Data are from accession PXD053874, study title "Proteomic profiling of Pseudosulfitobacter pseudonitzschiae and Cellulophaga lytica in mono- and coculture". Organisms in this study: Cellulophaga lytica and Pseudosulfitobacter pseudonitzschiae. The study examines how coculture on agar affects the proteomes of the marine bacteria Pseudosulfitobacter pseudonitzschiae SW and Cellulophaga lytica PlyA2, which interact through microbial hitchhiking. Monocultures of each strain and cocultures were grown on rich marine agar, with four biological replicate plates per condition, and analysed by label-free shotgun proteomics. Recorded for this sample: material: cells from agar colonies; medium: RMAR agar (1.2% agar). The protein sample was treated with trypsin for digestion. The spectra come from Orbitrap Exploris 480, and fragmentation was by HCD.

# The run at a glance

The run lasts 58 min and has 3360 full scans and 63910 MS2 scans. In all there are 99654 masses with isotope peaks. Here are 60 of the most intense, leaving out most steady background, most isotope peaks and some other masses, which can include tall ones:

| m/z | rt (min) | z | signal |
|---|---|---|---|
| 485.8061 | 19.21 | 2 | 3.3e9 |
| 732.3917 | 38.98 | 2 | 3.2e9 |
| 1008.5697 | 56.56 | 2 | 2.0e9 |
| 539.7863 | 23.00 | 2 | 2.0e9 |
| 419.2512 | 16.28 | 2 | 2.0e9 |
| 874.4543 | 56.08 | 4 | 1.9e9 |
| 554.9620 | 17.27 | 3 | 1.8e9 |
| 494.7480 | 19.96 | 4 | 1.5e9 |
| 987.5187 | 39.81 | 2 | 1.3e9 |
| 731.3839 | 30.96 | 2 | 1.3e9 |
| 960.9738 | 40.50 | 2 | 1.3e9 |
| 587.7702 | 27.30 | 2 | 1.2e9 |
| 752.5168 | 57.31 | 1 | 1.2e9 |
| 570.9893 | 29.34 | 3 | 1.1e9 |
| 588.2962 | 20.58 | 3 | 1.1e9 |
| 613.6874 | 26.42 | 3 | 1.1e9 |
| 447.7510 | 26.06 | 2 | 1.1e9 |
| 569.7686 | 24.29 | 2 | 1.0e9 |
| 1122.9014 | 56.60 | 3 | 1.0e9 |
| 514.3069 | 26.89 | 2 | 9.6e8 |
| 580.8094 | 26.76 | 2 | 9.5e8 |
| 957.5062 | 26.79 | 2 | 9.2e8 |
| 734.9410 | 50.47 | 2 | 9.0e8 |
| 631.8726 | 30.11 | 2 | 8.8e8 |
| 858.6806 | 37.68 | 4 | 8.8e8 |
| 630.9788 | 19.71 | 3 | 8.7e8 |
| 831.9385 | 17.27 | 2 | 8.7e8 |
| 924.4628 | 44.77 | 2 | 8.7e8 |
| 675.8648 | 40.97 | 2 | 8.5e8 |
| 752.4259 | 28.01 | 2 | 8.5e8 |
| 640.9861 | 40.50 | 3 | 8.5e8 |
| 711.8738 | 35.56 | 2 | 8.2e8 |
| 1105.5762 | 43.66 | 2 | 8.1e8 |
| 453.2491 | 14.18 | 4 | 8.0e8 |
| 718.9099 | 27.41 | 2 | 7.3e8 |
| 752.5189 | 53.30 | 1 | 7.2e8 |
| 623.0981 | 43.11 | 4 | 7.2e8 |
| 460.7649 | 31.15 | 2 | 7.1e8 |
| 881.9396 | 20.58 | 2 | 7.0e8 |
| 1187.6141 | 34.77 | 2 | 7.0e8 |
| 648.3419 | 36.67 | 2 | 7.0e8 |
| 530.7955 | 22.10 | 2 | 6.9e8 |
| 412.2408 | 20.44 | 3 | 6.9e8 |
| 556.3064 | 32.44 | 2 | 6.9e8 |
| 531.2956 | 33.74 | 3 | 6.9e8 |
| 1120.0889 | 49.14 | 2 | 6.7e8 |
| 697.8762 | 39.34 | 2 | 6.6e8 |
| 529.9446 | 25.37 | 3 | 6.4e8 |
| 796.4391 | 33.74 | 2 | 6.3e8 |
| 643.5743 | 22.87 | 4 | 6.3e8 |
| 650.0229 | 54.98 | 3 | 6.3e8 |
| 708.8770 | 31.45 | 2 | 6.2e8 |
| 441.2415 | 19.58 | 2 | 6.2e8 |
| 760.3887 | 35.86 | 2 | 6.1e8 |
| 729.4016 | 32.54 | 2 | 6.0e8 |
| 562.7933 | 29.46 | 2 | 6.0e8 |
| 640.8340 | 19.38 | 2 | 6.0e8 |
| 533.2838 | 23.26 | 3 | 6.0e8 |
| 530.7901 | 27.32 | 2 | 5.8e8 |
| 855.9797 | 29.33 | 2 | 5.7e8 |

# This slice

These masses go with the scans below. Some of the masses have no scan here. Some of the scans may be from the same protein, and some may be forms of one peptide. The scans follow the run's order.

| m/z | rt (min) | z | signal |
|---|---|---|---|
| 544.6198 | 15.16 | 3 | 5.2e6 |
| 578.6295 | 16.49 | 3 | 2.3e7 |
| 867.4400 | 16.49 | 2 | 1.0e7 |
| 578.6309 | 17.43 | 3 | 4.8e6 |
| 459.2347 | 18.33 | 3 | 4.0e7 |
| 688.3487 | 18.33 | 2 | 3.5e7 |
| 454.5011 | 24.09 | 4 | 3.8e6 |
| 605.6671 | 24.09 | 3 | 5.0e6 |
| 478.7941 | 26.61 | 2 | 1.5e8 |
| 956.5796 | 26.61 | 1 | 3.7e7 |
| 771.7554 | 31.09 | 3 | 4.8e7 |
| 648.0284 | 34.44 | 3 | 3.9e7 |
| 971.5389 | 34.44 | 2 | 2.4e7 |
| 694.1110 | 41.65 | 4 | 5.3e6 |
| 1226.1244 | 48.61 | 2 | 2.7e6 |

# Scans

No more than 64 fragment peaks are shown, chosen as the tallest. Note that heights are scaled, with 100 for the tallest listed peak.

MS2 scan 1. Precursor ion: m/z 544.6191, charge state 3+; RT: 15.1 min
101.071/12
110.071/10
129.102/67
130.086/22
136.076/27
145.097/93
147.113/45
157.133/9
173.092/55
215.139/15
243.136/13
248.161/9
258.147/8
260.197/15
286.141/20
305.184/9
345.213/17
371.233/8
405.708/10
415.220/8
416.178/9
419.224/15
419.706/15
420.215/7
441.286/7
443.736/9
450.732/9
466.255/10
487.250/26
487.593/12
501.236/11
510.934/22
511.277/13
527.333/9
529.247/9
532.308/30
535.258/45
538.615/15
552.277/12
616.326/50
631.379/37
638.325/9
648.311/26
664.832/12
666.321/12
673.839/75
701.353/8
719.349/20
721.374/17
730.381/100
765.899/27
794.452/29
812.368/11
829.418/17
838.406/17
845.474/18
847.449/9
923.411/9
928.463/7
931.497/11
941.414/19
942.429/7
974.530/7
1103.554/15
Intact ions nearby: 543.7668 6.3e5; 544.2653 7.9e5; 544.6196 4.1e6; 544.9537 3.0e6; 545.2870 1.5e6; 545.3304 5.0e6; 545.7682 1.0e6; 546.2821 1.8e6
Interpretation: TAIDKGDHYVLNGTK (prob. 99%)
Source protein: Cyclohex-1-ene-1-carbonyl-CoA dehydrogenase (Celly_2036, F0RDU7)
Fragment annotation:
* 110.071 = imm(H)
* 129.102 = y1-H2O+
* 130.086 = y1-NH3+
* 136.076 = imm(Y)
* 145.097 = a2+
* 147.113 = y1+
* 173.092 = b2+
* 248.161 = y2+
* 258.147 = y5-NH3++
* 305.184 = y3+
* 416.178 = internal-DKGD
* 419.224 = y4+
* 419.706 = b8++
* 466.255 = y8++
* 501.236 = b9++
* 510.934 = y14+++
* 532.308 = y5+
* 538.615 = prec-H2O+++
* 552.277 = y10++
* 616.326 = y11++
* 631.379 = y6+
* 664.832 = y12-H2O++
* 673.839 = y12++
* 701.353 = b7+
* 721.374 = y13-H2O++
* 730.381 = y13++
* 765.899 = y14++
* 794.452 = y7+
* 838.406 = b8+
* 931.497 = y8+
* 1103.554 = y10+

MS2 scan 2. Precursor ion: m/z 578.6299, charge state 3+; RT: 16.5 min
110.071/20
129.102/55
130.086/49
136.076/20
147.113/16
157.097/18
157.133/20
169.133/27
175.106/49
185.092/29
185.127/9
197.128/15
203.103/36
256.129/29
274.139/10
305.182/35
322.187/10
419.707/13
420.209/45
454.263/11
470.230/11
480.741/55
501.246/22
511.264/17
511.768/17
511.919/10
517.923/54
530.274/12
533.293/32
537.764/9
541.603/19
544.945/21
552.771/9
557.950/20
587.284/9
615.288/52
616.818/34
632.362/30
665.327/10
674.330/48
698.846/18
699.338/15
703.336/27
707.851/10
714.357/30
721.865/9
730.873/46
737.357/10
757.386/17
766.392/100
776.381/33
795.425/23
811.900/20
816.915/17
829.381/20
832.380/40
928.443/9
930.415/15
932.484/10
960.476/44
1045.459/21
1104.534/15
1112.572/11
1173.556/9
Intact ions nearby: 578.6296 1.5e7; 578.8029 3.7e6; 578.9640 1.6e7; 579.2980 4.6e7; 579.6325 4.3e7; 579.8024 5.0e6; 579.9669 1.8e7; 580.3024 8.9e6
Against scan 1, this peptide measures about 102.03 Da heavier. Recurring here: that scan's y1+ and y3+. Shifted by that mass, divided by the ion's charge: that scan's y14++ to 816.915 (y15++ here), y14+++ to 544.945 (y15+++ here).
Interpretation: TTAIDKGDHYVLN[Deamidated]GTK (prob. 99%)
Source protein: Cyclohex-1-ene-1-carbonyl-CoA dehydrogenase (Celly_2036, F0RDU7)
Fragment annotation:
* 110.071 = imm(H)
* 129.102 = y1-H2O+
* 130.086 = y1-NH3+
* 136.076 = imm(Y)
* 147.113 = y1+
* 157.133 = internal-AI-CO
* 175.106 = a2+
* 185.092 = b2-H2O+
* 185.127 = internal-AI
* 203.103 = b2+
* 256.129 = b3-H2O+
* 274.139 = b3+
* 305.182 = y3+
* 420.209 = y4+
* 470.230 = b9++
* 511.264 = y14+++
* 533.293 = y5+
* 544.945 = y15+++
* 552.771 = y10++
* 616.818 = y11++
* 632.362 = y6+
* 665.327 = y12-H2O++
* 674.330 = y12++
* 721.865 = y13-H2O++
* 730.873 = y13++
* 757.386 = y14-H2O++
* 766.392 = y14++
* 795.425 = y7+
* 816.915 = y15++
* 932.484 = y8+
* 1104.534 = y10+

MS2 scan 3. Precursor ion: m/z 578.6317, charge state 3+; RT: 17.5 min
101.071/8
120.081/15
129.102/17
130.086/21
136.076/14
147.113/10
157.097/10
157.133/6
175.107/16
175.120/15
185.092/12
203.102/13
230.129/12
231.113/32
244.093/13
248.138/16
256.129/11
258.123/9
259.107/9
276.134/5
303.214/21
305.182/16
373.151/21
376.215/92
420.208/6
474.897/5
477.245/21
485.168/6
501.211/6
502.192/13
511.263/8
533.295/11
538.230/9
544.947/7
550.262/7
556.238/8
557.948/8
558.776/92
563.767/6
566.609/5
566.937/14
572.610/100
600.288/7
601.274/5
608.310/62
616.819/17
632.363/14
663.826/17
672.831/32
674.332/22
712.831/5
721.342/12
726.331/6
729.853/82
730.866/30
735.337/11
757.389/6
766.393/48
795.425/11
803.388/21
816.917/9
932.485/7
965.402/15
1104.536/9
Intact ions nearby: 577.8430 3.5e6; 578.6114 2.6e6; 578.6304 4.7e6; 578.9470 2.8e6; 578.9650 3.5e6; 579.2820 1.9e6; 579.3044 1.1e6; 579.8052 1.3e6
The same precursor as scan 2. The peaks in common include scan 2's y8+, y10+, y11++, y12++, y14++, y14+++, y15++ and y15+++.
Interpretation: TTAIDKGDHYVLN[Deamidated]GTK (prob. 99%)
Source protein: Cyclohex-1-ene-1-carbonyl-CoA dehydrogenase (Celly_2036, F0RDU7)
Fragment annotation:
* 129.102 = y1-H2O+
* 130.086 = y1-NH3+
* 136.076 = imm(Y)
* 147.113 = y1+
* 175.107 = a2+
* 185.092 = b2-H2O+
* 203.102 = b2+
* 256.129 = b3-H2O+
* 305.182 = y3+
* 420.208 = y4+
* 511.263 = y14+++
* 533.295 = y5+
* 544.947 = y15+++
* 608.310 = y11-NH3++
* 616.819 = y11++
* 632.363 = y6+
* 674.332 = y12++
* 757.389 = y14-H2O++
* 766.393 = y14++
* 795.425 = y7+
* 816.917 = y15++
* 932.485 = y8+
* 1104.536 = y10+

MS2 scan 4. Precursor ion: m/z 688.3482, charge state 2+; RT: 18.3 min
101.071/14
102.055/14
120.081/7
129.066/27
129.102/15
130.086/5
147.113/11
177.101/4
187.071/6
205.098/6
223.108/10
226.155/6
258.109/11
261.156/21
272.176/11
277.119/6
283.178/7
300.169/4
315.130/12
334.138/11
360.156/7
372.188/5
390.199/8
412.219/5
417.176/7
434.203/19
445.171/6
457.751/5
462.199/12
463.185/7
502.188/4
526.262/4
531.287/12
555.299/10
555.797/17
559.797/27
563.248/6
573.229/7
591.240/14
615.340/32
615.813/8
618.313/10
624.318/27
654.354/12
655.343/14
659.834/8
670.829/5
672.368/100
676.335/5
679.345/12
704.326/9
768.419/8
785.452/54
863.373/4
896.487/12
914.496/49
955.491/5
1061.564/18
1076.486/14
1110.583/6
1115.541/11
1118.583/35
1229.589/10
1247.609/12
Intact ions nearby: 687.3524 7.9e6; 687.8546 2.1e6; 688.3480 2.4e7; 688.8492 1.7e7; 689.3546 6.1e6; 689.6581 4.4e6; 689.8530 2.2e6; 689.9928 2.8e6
Interpretation: GAEGFEIGPKENK (prob. 99%)
Source protein: Cyclohex-1-ene-1-carbonyl-CoA dehydrogenase (Celly_2036, F0RDU7)
Fragment annotation:
* 101.071 = a2+
* 102.055 = imm(E)
* 120.081 = imm(F)
* 129.066 = b2+
* 129.102 = y1-H2O+
* 130.086 = y1-NH3+
* 147.113 = y1+
* 177.101 = internal-GF-CO
* 187.071 = internal-EG
* 205.098 = internal-GF
* 226.155 = internal-PK
* 258.109 = b3+
* 261.156 = y2+
* 277.119 = internal-FE
* 283.178 = internal-GPK
* 315.130 = b4+
* 334.138 = internal-EGF
* 372.188 = y3-H2O+
* 390.199 = y3+
* 412.219 = internal-GPKE
* 434.203 = a5+
* 457.751 = y8++
* 462.199 = b5+
* 463.185 = internal-EGFE
* 531.287 = y9++
* 559.797 = y10++
* 563.248 = a6+
* 573.229 = b6-H2O+
* 591.240 = b6+
* 624.318 = y11++
* 654.354 = y6-H2O+
* 655.343 = y6-NH3+
* 659.834 = y12++
* 672.368 = y6+
* 676.335 = a7+
* 679.345 = prec-H2O++
* 704.326 = b7+
* 768.419 = y7-NH3+
* 785.452 = y7+
* 896.487 = y8-H2O+
* 914.496 = y8+
* 1061.564 = y9+
* 1115.541 = b11+
* 1118.583 = y10+
* 1229.589 = b12+

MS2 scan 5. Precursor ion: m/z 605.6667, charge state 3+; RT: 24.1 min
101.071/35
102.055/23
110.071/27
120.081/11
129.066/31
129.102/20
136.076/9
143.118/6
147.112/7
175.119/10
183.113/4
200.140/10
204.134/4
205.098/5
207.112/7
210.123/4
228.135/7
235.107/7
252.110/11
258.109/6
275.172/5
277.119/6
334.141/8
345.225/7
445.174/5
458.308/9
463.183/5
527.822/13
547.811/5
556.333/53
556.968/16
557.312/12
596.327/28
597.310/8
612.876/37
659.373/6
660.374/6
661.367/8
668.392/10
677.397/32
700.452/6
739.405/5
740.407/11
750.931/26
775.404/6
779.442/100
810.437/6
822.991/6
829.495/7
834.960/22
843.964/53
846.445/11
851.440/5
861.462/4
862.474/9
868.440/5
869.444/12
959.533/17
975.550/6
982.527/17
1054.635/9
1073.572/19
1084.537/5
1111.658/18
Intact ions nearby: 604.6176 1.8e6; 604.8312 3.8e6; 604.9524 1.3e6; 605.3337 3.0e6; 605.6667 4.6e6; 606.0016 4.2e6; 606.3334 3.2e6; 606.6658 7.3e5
Against scan 4, the neutral mass is about 439.30 Da heavier. Recurring here: that scan's b2+ and b3+. Moved by the same mass, divided by the ion's charge: scan 4's y2+ to 700.452 (y6+ here), y3+ to 829.495 (y7+ here), y6+ to 1111.658 (y10+ here), y8++ to 677.397 (y12++ here), y9++ to 750.931 (y13++ here).
Interpretation: GAEGFEIGPKENKLGIR (prob. 99%)
Source protein: Cyclohex-1-ene-1-carbonyl-CoA dehydrogenase (Celly_2036, F0RDU7)
Fragment annotation:
* 101.071 = a2+
* 102.055 = imm(E)
* 120.081 = imm(F)
* 129.066 = b2+
* 175.119 = y1+
* 205.098 = internal-GF
* 258.109 = b3+
* 277.119 = internal-FE
* 334.141 = internal-EGF
* 345.225 = y3+
* 458.308 = y4+
* 463.183 = internal-EGFE
* 527.822 = y9++
* 556.333 = y10++
* 612.876 = y11++
* 668.392 = y12-H2O++
* 677.397 = y12++
* 700.452 = y6+
* 750.931 = y13++
* 779.442 = y14++
* 829.495 = y7+
* 834.960 = y15-H2O++
* 843.964 = y15++
* 1054.635 = y9+
* 1111.658 = y10+
Apparently also in the isolation window: HNLANPFIER, charge 2, m/z 605.82; its peaks: b2+ 252.110, y5+ 661.367, y7+ 846.445, y8+ 959.533, y9+ 1073.572

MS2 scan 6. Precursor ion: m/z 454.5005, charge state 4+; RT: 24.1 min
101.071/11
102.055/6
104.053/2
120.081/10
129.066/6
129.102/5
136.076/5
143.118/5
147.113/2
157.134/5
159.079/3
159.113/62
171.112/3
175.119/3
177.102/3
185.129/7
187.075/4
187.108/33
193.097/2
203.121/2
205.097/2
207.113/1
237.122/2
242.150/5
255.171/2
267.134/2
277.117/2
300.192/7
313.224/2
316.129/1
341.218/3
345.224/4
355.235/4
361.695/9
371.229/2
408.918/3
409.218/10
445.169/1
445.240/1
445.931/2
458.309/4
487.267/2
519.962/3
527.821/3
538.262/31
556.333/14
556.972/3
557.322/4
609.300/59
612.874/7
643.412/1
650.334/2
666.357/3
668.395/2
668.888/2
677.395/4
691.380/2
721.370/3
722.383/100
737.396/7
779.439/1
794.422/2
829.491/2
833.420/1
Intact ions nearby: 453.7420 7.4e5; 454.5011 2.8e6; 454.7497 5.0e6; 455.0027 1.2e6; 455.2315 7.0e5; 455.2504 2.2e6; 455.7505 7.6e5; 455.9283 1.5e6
The same neutral mass as scan 5, in a different charge state and at about the same time. Shared peaks include scan 5's y3+, y4+, y7+, y9++, y10++, y11++, y12++ and y14++.
Interpretation: GAEGFEIGPKENKLGIR (prob. 99%)
Source protein: Cyclohex-1-ene-1-carbonyl-CoA dehydrogenase (Celly_2036, F0RDU7)
Fragment annotation:
* 101.071 = a2+
* 102.055 = imm(E)
* 120.081 = imm(F)
* 129.066 = b2+
* 175.119 = y1+
* 345.224 = y3+
* 408.918 = y11+++
* 458.309 = y4+
* 519.962 = y14+++
* 527.821 = y9++
* 556.333 = y10++
* 612.874 = y11++
* 668.395 = y12-H2O++
* 668.888 = y12-NH3++
* 677.395 = y12++
* 779.439 = y14++
* 829.491 = y7+

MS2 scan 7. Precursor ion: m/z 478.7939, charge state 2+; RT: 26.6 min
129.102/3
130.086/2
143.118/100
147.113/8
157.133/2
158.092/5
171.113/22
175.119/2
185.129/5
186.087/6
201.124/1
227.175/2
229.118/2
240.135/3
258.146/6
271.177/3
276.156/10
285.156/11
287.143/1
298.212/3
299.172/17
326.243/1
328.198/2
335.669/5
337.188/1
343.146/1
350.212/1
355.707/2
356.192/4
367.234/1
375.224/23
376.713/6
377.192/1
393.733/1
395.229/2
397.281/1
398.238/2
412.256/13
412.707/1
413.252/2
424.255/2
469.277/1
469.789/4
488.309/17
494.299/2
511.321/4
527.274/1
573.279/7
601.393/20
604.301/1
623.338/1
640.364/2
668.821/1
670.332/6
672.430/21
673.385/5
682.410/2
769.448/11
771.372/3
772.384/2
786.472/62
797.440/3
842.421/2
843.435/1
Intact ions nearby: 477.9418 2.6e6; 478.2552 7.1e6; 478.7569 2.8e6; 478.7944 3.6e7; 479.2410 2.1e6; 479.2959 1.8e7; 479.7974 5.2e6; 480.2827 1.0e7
Interpretation: GINALIVEK (prob. 99%)
Source protein: Cyclohex-1-ene-1-carbonyl-CoA dehydrogenase (Celly_2036, F0RDU7)
Fragment annotation:
* 129.102 = y1-H2O+
* 130.086 = y1-NH3+
* 143.118 = a2+
* 147.113 = y1+
* 157.133 = internal-AL-CO
* 158.092 = internal-NA-CO
* 171.113 = b2+
* 185.129 = internal-AL
* 186.087 = internal-NA
* 201.124 = internal-VE-CO
* 227.175 = internal-LI
* 229.118 = internal-VE
* 258.146 = y2-H2O+
* 276.156 = y2+
* 285.156 = b3+
* 298.212 = internal-ALI
* 299.172 = internal-INA
* 326.243 = internal-LIV
* 328.198 = a4+
* 356.192 = b4+
* 375.224 = y3+
* 397.281 = internal-ALIV
* 412.256 = internal-INAL
* 469.277 = b5+
* 469.789 = prec-H2O++
* 488.309 = y4+
* 601.393 = y5+
* 672.430 = y6+
* 769.448 = y7-NH3+
* 786.472 = y7+

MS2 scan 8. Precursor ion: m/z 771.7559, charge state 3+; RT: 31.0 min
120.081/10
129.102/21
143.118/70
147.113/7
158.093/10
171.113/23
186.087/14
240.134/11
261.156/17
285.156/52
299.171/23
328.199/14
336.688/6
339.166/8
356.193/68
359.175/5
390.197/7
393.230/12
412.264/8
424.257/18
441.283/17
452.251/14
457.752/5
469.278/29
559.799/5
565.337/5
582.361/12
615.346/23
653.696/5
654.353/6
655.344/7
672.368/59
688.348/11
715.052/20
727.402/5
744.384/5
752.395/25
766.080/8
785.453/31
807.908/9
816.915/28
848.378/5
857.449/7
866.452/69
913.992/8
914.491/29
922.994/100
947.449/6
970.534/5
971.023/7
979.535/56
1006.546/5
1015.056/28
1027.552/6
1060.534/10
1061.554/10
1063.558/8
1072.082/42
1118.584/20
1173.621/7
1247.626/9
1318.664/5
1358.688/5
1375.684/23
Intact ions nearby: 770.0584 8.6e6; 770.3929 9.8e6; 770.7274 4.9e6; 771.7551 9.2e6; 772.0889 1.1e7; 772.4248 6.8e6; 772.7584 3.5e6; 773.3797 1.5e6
Relative to scan 4, this peptide measures about 937.56 Da heavier. Recurring here: that scan's y3+, y6+, y7+, y8+, y8++, y9+, y10+ and y10++.
Interpretation: GINALIVEKGAEGFEIGPKENK (prob. 99%)
Source protein: Cyclohex-1-ene-1-carbonyl-CoA dehydrogenase (Celly_2036, F0RDU7)
Fragment annotation:
* 120.081 = imm(F)
* 129.102 = y1-H2O+
* 143.118 = a2+
* 147.113 = y1+
* 158.093 = internal-NA-CO
* 171.113 = b2+
* 186.087 = internal-NA
* 261.156 = y2+
* 285.156 = b3+
* 299.171 = y5-H2O++
* 328.199 = a4+
* 336.688 = y6++
* 339.166 = b4-NH3+
* 356.193 = b4+
* 390.197 = y3+
* 393.230 = y7++
* 441.283 = a5+
* 452.251 = b5-NH3+
* 457.752 = y8++
* 469.278 = b5+
* 559.799 = y10++
* 565.337 = b6-NH3+
* 582.361 = b6+
* 615.346 = y5+
* 654.353 = y6-H2O+
* 655.344 = y6-NH3+
* 672.368 = y6+
* 688.348 = y13++
* 715.052 = y20+++
* 752.395 = y14++
* 766.080 = prec-NH3+++
* 785.453 = y7+
* 807.908 = y15-H2O++
* 816.915 = y15++
* 857.449 = y16-H2O++
* 866.452 = y16++
* 913.992 = y17-H2O++
* 914.491 = y8+
* 922.994 = y17++
* 970.534 = y18-H2O++
* 971.023 = y18-NH3++
* 979.535 = y18++
* 1006.546 = y19-NH3++
* 1015.056 = y19++
* 1061.554 = y9+
* 1063.558 = y20-NH3++
* 1072.082 = y20++
* 1118.584 = y10+
* 1247.626 = y11+
* 1318.664 = y12+
* 1375.684 = y13+

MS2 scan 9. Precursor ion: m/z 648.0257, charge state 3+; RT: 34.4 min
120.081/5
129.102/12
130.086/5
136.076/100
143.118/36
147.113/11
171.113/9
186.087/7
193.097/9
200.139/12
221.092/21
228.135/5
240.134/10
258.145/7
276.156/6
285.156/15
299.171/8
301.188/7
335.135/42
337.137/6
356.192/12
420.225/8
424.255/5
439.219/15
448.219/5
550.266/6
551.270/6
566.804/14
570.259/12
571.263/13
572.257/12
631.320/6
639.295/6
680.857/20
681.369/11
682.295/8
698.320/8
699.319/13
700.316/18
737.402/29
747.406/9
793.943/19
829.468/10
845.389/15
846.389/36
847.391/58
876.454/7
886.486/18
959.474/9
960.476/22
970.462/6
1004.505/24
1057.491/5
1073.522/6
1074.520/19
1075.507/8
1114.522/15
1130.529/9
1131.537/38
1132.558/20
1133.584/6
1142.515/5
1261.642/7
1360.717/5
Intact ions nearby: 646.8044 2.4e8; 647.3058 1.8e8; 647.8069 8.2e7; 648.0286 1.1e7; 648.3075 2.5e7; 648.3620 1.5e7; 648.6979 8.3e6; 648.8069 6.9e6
Relative to scan 8, the neutral mass is about 371.19 Da lighter. Shared peaks include scan 8's b2+, b3+, b4+ and y1+. Moved by the same mass, divided by the ion's charge: scan 8's y10+ to 747.406 (y7+ here), y11+ to 876.454 (y8+ here), y13+ to 1004.505 (y10+ here), y14++ to 566.804 (y11++ here), y15++ to 631.320 (y12++ here).
Interpretation: GINALIVEKGAEGFEIGPK (prob. 99%)
Source protein: Cyclohex-1-ene-1-carbonyl-CoA dehydrogenase (Celly_2036, F0RDU7)
Fragment annotation:
* 120.081 = imm(F)
* 129.102 = y1-H2O+
* 130.086 = y1-NH3+
* 143.118 = a2+
* 147.113 = y1+
* 171.113 = b2+
* 285.156 = b3+
* 299.171 = internal-INA
* 301.188 = y3+
* 356.192 = b4+
* 566.804 = y11++
* 631.320 = y12++
* 680.857 = y13++
* 737.402 = y14++
* 747.406 = y7+
* 793.943 = y15++
* 829.468 = y16++
* 876.454 = y8+
* 886.486 = y17++
* 1004.505 = y10+
* 1261.642 = y12+
* 1360.717 = y13+
Apparently also in the isolation window: YGNLFQMYEK, charge 2, m/z 646.81; its peaks: b2+ 221.092, y2+ 276.156, b3+ 335.135, y3+ 439.219, b4+ 448.219, y4+ 570.259, y5+ 698.320, y6+ 845.389

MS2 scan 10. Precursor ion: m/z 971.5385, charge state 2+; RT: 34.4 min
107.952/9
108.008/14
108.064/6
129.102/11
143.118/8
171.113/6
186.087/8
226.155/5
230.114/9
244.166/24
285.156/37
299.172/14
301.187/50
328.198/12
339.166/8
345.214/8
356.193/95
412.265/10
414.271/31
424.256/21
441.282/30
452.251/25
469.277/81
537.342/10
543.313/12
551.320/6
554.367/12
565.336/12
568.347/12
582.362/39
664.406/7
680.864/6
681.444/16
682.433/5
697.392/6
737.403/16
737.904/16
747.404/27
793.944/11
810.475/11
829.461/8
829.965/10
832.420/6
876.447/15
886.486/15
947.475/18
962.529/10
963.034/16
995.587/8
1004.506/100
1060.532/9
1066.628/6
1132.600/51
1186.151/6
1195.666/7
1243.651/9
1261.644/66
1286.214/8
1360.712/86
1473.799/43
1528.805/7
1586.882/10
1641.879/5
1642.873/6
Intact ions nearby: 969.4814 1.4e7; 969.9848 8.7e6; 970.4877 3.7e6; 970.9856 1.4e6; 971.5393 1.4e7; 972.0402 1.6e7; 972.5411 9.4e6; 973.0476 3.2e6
Same neutral mass as scan 9, at another charge and at about the same time. Recurring here: that scan's y10+, y12+, y13+, y13++, y14++, y15++, y16++ and y17++.
Interpretation: GINALIVEKGAEGFEIGPK (prob. 99%)
Source protein: Cyclohex-1-ene-1-carbonyl-CoA dehydrogenase (Celly_2036, F0RDU7)
Fragment annotation:
* 129.102 = y1-H2O+
* 143.118 = a2+
* 171.113 = b2+
* 186.087 = internal-NA
* 226.155 = y2-H2O+
* 244.166 = y2+
* 285.156 = b3+
* 299.172 = internal-INA
* 301.187 = y3+
* 328.198 = a4+
* 339.166 = b4-NH3+
* 356.193 = b4+
* 414.271 = y4+
* 441.282 = a5+
* 452.251 = b5-NH3+
* 469.277 = b5+
* 543.313 = y5+
* 554.367 = a6+
* 565.336 = b6-NH3+
* 582.362 = b6+
* 664.406 = b7-NH3+
* 680.864 = y13++
* 737.403 = y14++
* 737.904 = y14++ isotope
* 747.404 = y7+
* 793.944 = y15++
* 810.475 = b8+
* 829.461 = y16++
* 829.965 = y16++ isotope
* 876.447 = y8+
* 886.486 = y17++
* 947.475 = y9+
* 962.529 = prec-H2O++
* 963.034 = prec-H2O++ isotope
* 995.587 = b10+
* 1004.506 = y10+
* 1066.628 = b11+
* 1132.600 = y11+
* 1195.666 = b12+
* 1261.644 = y12+
* 1360.712 = y13+
* 1473.799 = y14+
* 1528.805 = b15+
* 1586.882 = y15+
* 1641.879 = b16+
* 1642.873 = b16+ isotope

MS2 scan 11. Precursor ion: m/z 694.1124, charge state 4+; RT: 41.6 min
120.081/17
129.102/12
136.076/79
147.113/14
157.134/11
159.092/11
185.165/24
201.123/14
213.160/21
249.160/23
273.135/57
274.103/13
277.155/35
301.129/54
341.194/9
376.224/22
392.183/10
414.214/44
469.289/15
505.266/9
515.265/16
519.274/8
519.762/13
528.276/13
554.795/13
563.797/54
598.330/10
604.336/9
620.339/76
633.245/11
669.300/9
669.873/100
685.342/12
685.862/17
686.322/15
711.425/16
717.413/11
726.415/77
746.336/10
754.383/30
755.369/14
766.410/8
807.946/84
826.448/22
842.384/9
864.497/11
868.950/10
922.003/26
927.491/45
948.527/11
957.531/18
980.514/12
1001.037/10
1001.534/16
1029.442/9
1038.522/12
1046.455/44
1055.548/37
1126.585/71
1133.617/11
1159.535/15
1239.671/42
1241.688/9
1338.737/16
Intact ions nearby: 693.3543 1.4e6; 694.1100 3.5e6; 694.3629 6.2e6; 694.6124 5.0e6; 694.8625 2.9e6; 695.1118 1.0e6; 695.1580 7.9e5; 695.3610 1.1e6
Interpretation: NWITNGSSADIYLVIAQTDIEKGHK (prob. 99%)
Source protein: Cyclohex-1-ene-1-carbonyl-CoA dehydrogenase (Celly_2036, F0RDU7)
Fragment annotation:
* 129.102 = y1-H2O+
* 136.076 = imm(Y)
* 147.113 = y1+
* 159.092 = imm(W)
* 185.165 = internal-LV-CO
* 213.160 = internal-LV
* 249.160 = internal-IY-CO
* 273.135 = a2+
* 274.103 = internal-SAD
* 277.155 = internal-IY
* 301.129 = b2+
* 341.194 = y3+
* 376.224 = internal-YLV
* 392.183 = internal-DIY
* 414.214 = b3+
* 469.289 = y4+
* 505.266 = internal-DIYL
* 515.265 = b4+
* 519.274 = y9-H2O++
* 519.762 = y9-NH3++
* 528.276 = y9++
* 554.795 = y10-H2O++
* 563.797 = y10++
* 598.330 = y5+
* 620.339 = y11++
* 669.300 = b6-NH3+
* 669.873 = y12++
* 686.322 = b6+
* 717.413 = y13-H2O++
* 726.415 = y13++
* 807.946 = y14++
* 826.448 = y7+
* 842.384 = b8-H2O+
* 864.497 = y15++
* 922.003 = y16++
* 927.491 = y8+
* 957.531 = y17++
* 1001.037 = y18++
* 1001.534 = y18++ isotope
* 1038.522 = y9-NH3+
* 1046.455 = b10+
* 1055.548 = y9+
* 1126.585 = y10+
* 1159.535 = b11+
* 1239.671 = y11+
* 1338.737 = y12+

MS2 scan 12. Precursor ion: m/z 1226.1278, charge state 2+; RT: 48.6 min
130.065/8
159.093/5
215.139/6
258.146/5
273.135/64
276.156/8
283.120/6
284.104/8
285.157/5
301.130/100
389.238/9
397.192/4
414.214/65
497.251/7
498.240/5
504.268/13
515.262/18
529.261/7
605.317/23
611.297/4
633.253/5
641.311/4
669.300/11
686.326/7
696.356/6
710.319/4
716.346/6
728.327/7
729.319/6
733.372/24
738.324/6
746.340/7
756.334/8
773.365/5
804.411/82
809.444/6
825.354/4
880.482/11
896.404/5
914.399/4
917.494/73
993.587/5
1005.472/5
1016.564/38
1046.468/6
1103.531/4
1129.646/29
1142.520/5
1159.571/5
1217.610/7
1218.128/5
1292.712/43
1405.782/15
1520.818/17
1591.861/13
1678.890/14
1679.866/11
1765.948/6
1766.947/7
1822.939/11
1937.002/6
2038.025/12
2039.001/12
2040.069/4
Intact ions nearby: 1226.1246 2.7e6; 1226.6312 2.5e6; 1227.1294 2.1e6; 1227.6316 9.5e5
Relative to scan 11, this peptide measures about 322.18 Da lighter. The peaks in common include that scan's b2+, b3+, b4+ and b6+. Shifted by that mass: that scan's y5+ to 276.156 (y2+ here), y7+ to 504.268 (y4+ here), y8+ to 605.317 (y5+ here), y9+ to 733.372 (y6+ here), y10+ to 804.411 (y7+ here).
Interpretation: NWITNGSSADIYLVIAQTDIEK (prob. 99%)
Source protein: Cyclohex-1-ene-1-carbonyl-CoA dehydrogenase (Celly_2036, F0RDU7)
Fragment annotation:
* 159.093 = imm(W)
* 215.139 = internal-IT
* 258.146 = y2-H2O+
* 273.135 = a2+
* 276.156 = y2+
* 283.120 = b2-H2O+
* 284.104 = b2-NH3+
* 301.130 = b2+
* 389.238 = y3+
* 397.192 = b3-NH3+
* 414.214 = b3+
* 497.251 = b4-H2O+
* 498.240 = b4-NH3+
* 504.268 = y4+
* 515.262 = b4+
* 605.317 = y5+
* 611.297 = b5-H2O+
* 669.300 = b6-NH3+
* 686.326 = b6+
* 716.346 = y6-NH3+
* 733.372 = y6+
* 756.334 = b7-NH3+
* 773.365 = b7+
* 804.411 = y7+
* 914.399 = b9-NH3+
* 917.494 = y8+
* 1016.564 = y9+
* 1129.646 = y10+
* 1142.520 = b11-NH3+
* 1217.610 = prec-NH3++
* 1292.712 = y11+
* 1405.782 = y12+
* 1520.818 = y13+
* 1591.861 = y14+
* 1678.890 = y15+
* 1822.939 = y17+
* 1937.002 = y18+
* 2038.025 = y19+

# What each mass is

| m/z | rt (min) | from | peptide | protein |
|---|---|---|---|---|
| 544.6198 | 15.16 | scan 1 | TAIDKGDHYVLNGTK | Cyclohex-1-ene-1-carbonyl-CoA dehydrogenase (F0RDU7) |
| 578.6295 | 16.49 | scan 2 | TTAIDKGDHYVLN[Deamidated]GTK | Cyclohex-1-ene-1-carbonyl-CoA dehydrogenase (F0RDU7) |
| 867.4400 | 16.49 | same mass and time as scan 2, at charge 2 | TTAIDKGDHYVLN[Deamidated]GTK | Cyclohex-1-ene-1-carbonyl-CoA dehydrogenase (F0RDU7) |
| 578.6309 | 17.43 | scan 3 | TTAIDKGDHYVLN[Deamidated]GTK | Cyclohex-1-ene-1-carbonyl-CoA dehydrogenase (F0RDU7) |
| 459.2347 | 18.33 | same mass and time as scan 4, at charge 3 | GAEGFEIGPKENK | Cyclohex-1-ene-1-carbonyl-CoA dehydrogenase (F0RDU7) |
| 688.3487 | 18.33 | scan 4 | GAEGFEIGPKENK | Cyclohex-1-ene-1-carbonyl-CoA dehydrogenase (F0RDU7) |
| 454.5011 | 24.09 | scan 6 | GAEGFEIGPKENKLGIR | Cyclohex-1-ene-1-carbonyl-CoA dehydrogenase (F0RDU7) |
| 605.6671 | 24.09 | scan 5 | GAEGFEIGPKENKLGIR | Cyclohex-1-ene-1-carbonyl-CoA dehydrogenase (F0RDU7) |
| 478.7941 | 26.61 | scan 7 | GINALIVEK | Cyclohex-1-ene-1-carbonyl-CoA dehydrogenase (F0RDU7) |
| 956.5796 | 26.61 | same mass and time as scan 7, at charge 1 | GINALIVEK | Cyclohex-1-ene-1-carbonyl-CoA dehydrogenase (F0RDU7) |
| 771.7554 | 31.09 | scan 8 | GINALIVEKGAEGFEIGPKENK | Cyclohex-1-ene-1-carbonyl-CoA dehydrogenase (F0RDU7) |
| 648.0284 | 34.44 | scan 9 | GINALIVEKGAEGFEIGPK | Cyclohex-1-ene-1-carbonyl-CoA dehydrogenase (F0RDU7) |
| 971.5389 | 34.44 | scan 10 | GINALIVEKGAEGFEIGPK | Cyclohex-1-ene-1-carbonyl-CoA dehydrogenase (F0RDU7) |
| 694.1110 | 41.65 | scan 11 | NWITNGSSADIYLVIAQTDIEKGHK | Cyclohex-1-ene-1-carbonyl-CoA dehydrogenase (F0RDU7) |
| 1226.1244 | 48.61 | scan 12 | NWITNGSSADIYLVIAQTDIEK | Cyclohex-1-ene-1-carbonyl-CoA dehydrogenase (F0RDU7) |

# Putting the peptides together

- Scans 1, 2, 3, 4, 5, 6, 7, 8, 9, 10, 11 and 12: 9 peptides of Cyclohex-1-ene-1-carbonyl-CoA dehydrogenase (Celly_2036, F0RDU7). These scans cover residues 139-205 of its 380 residues.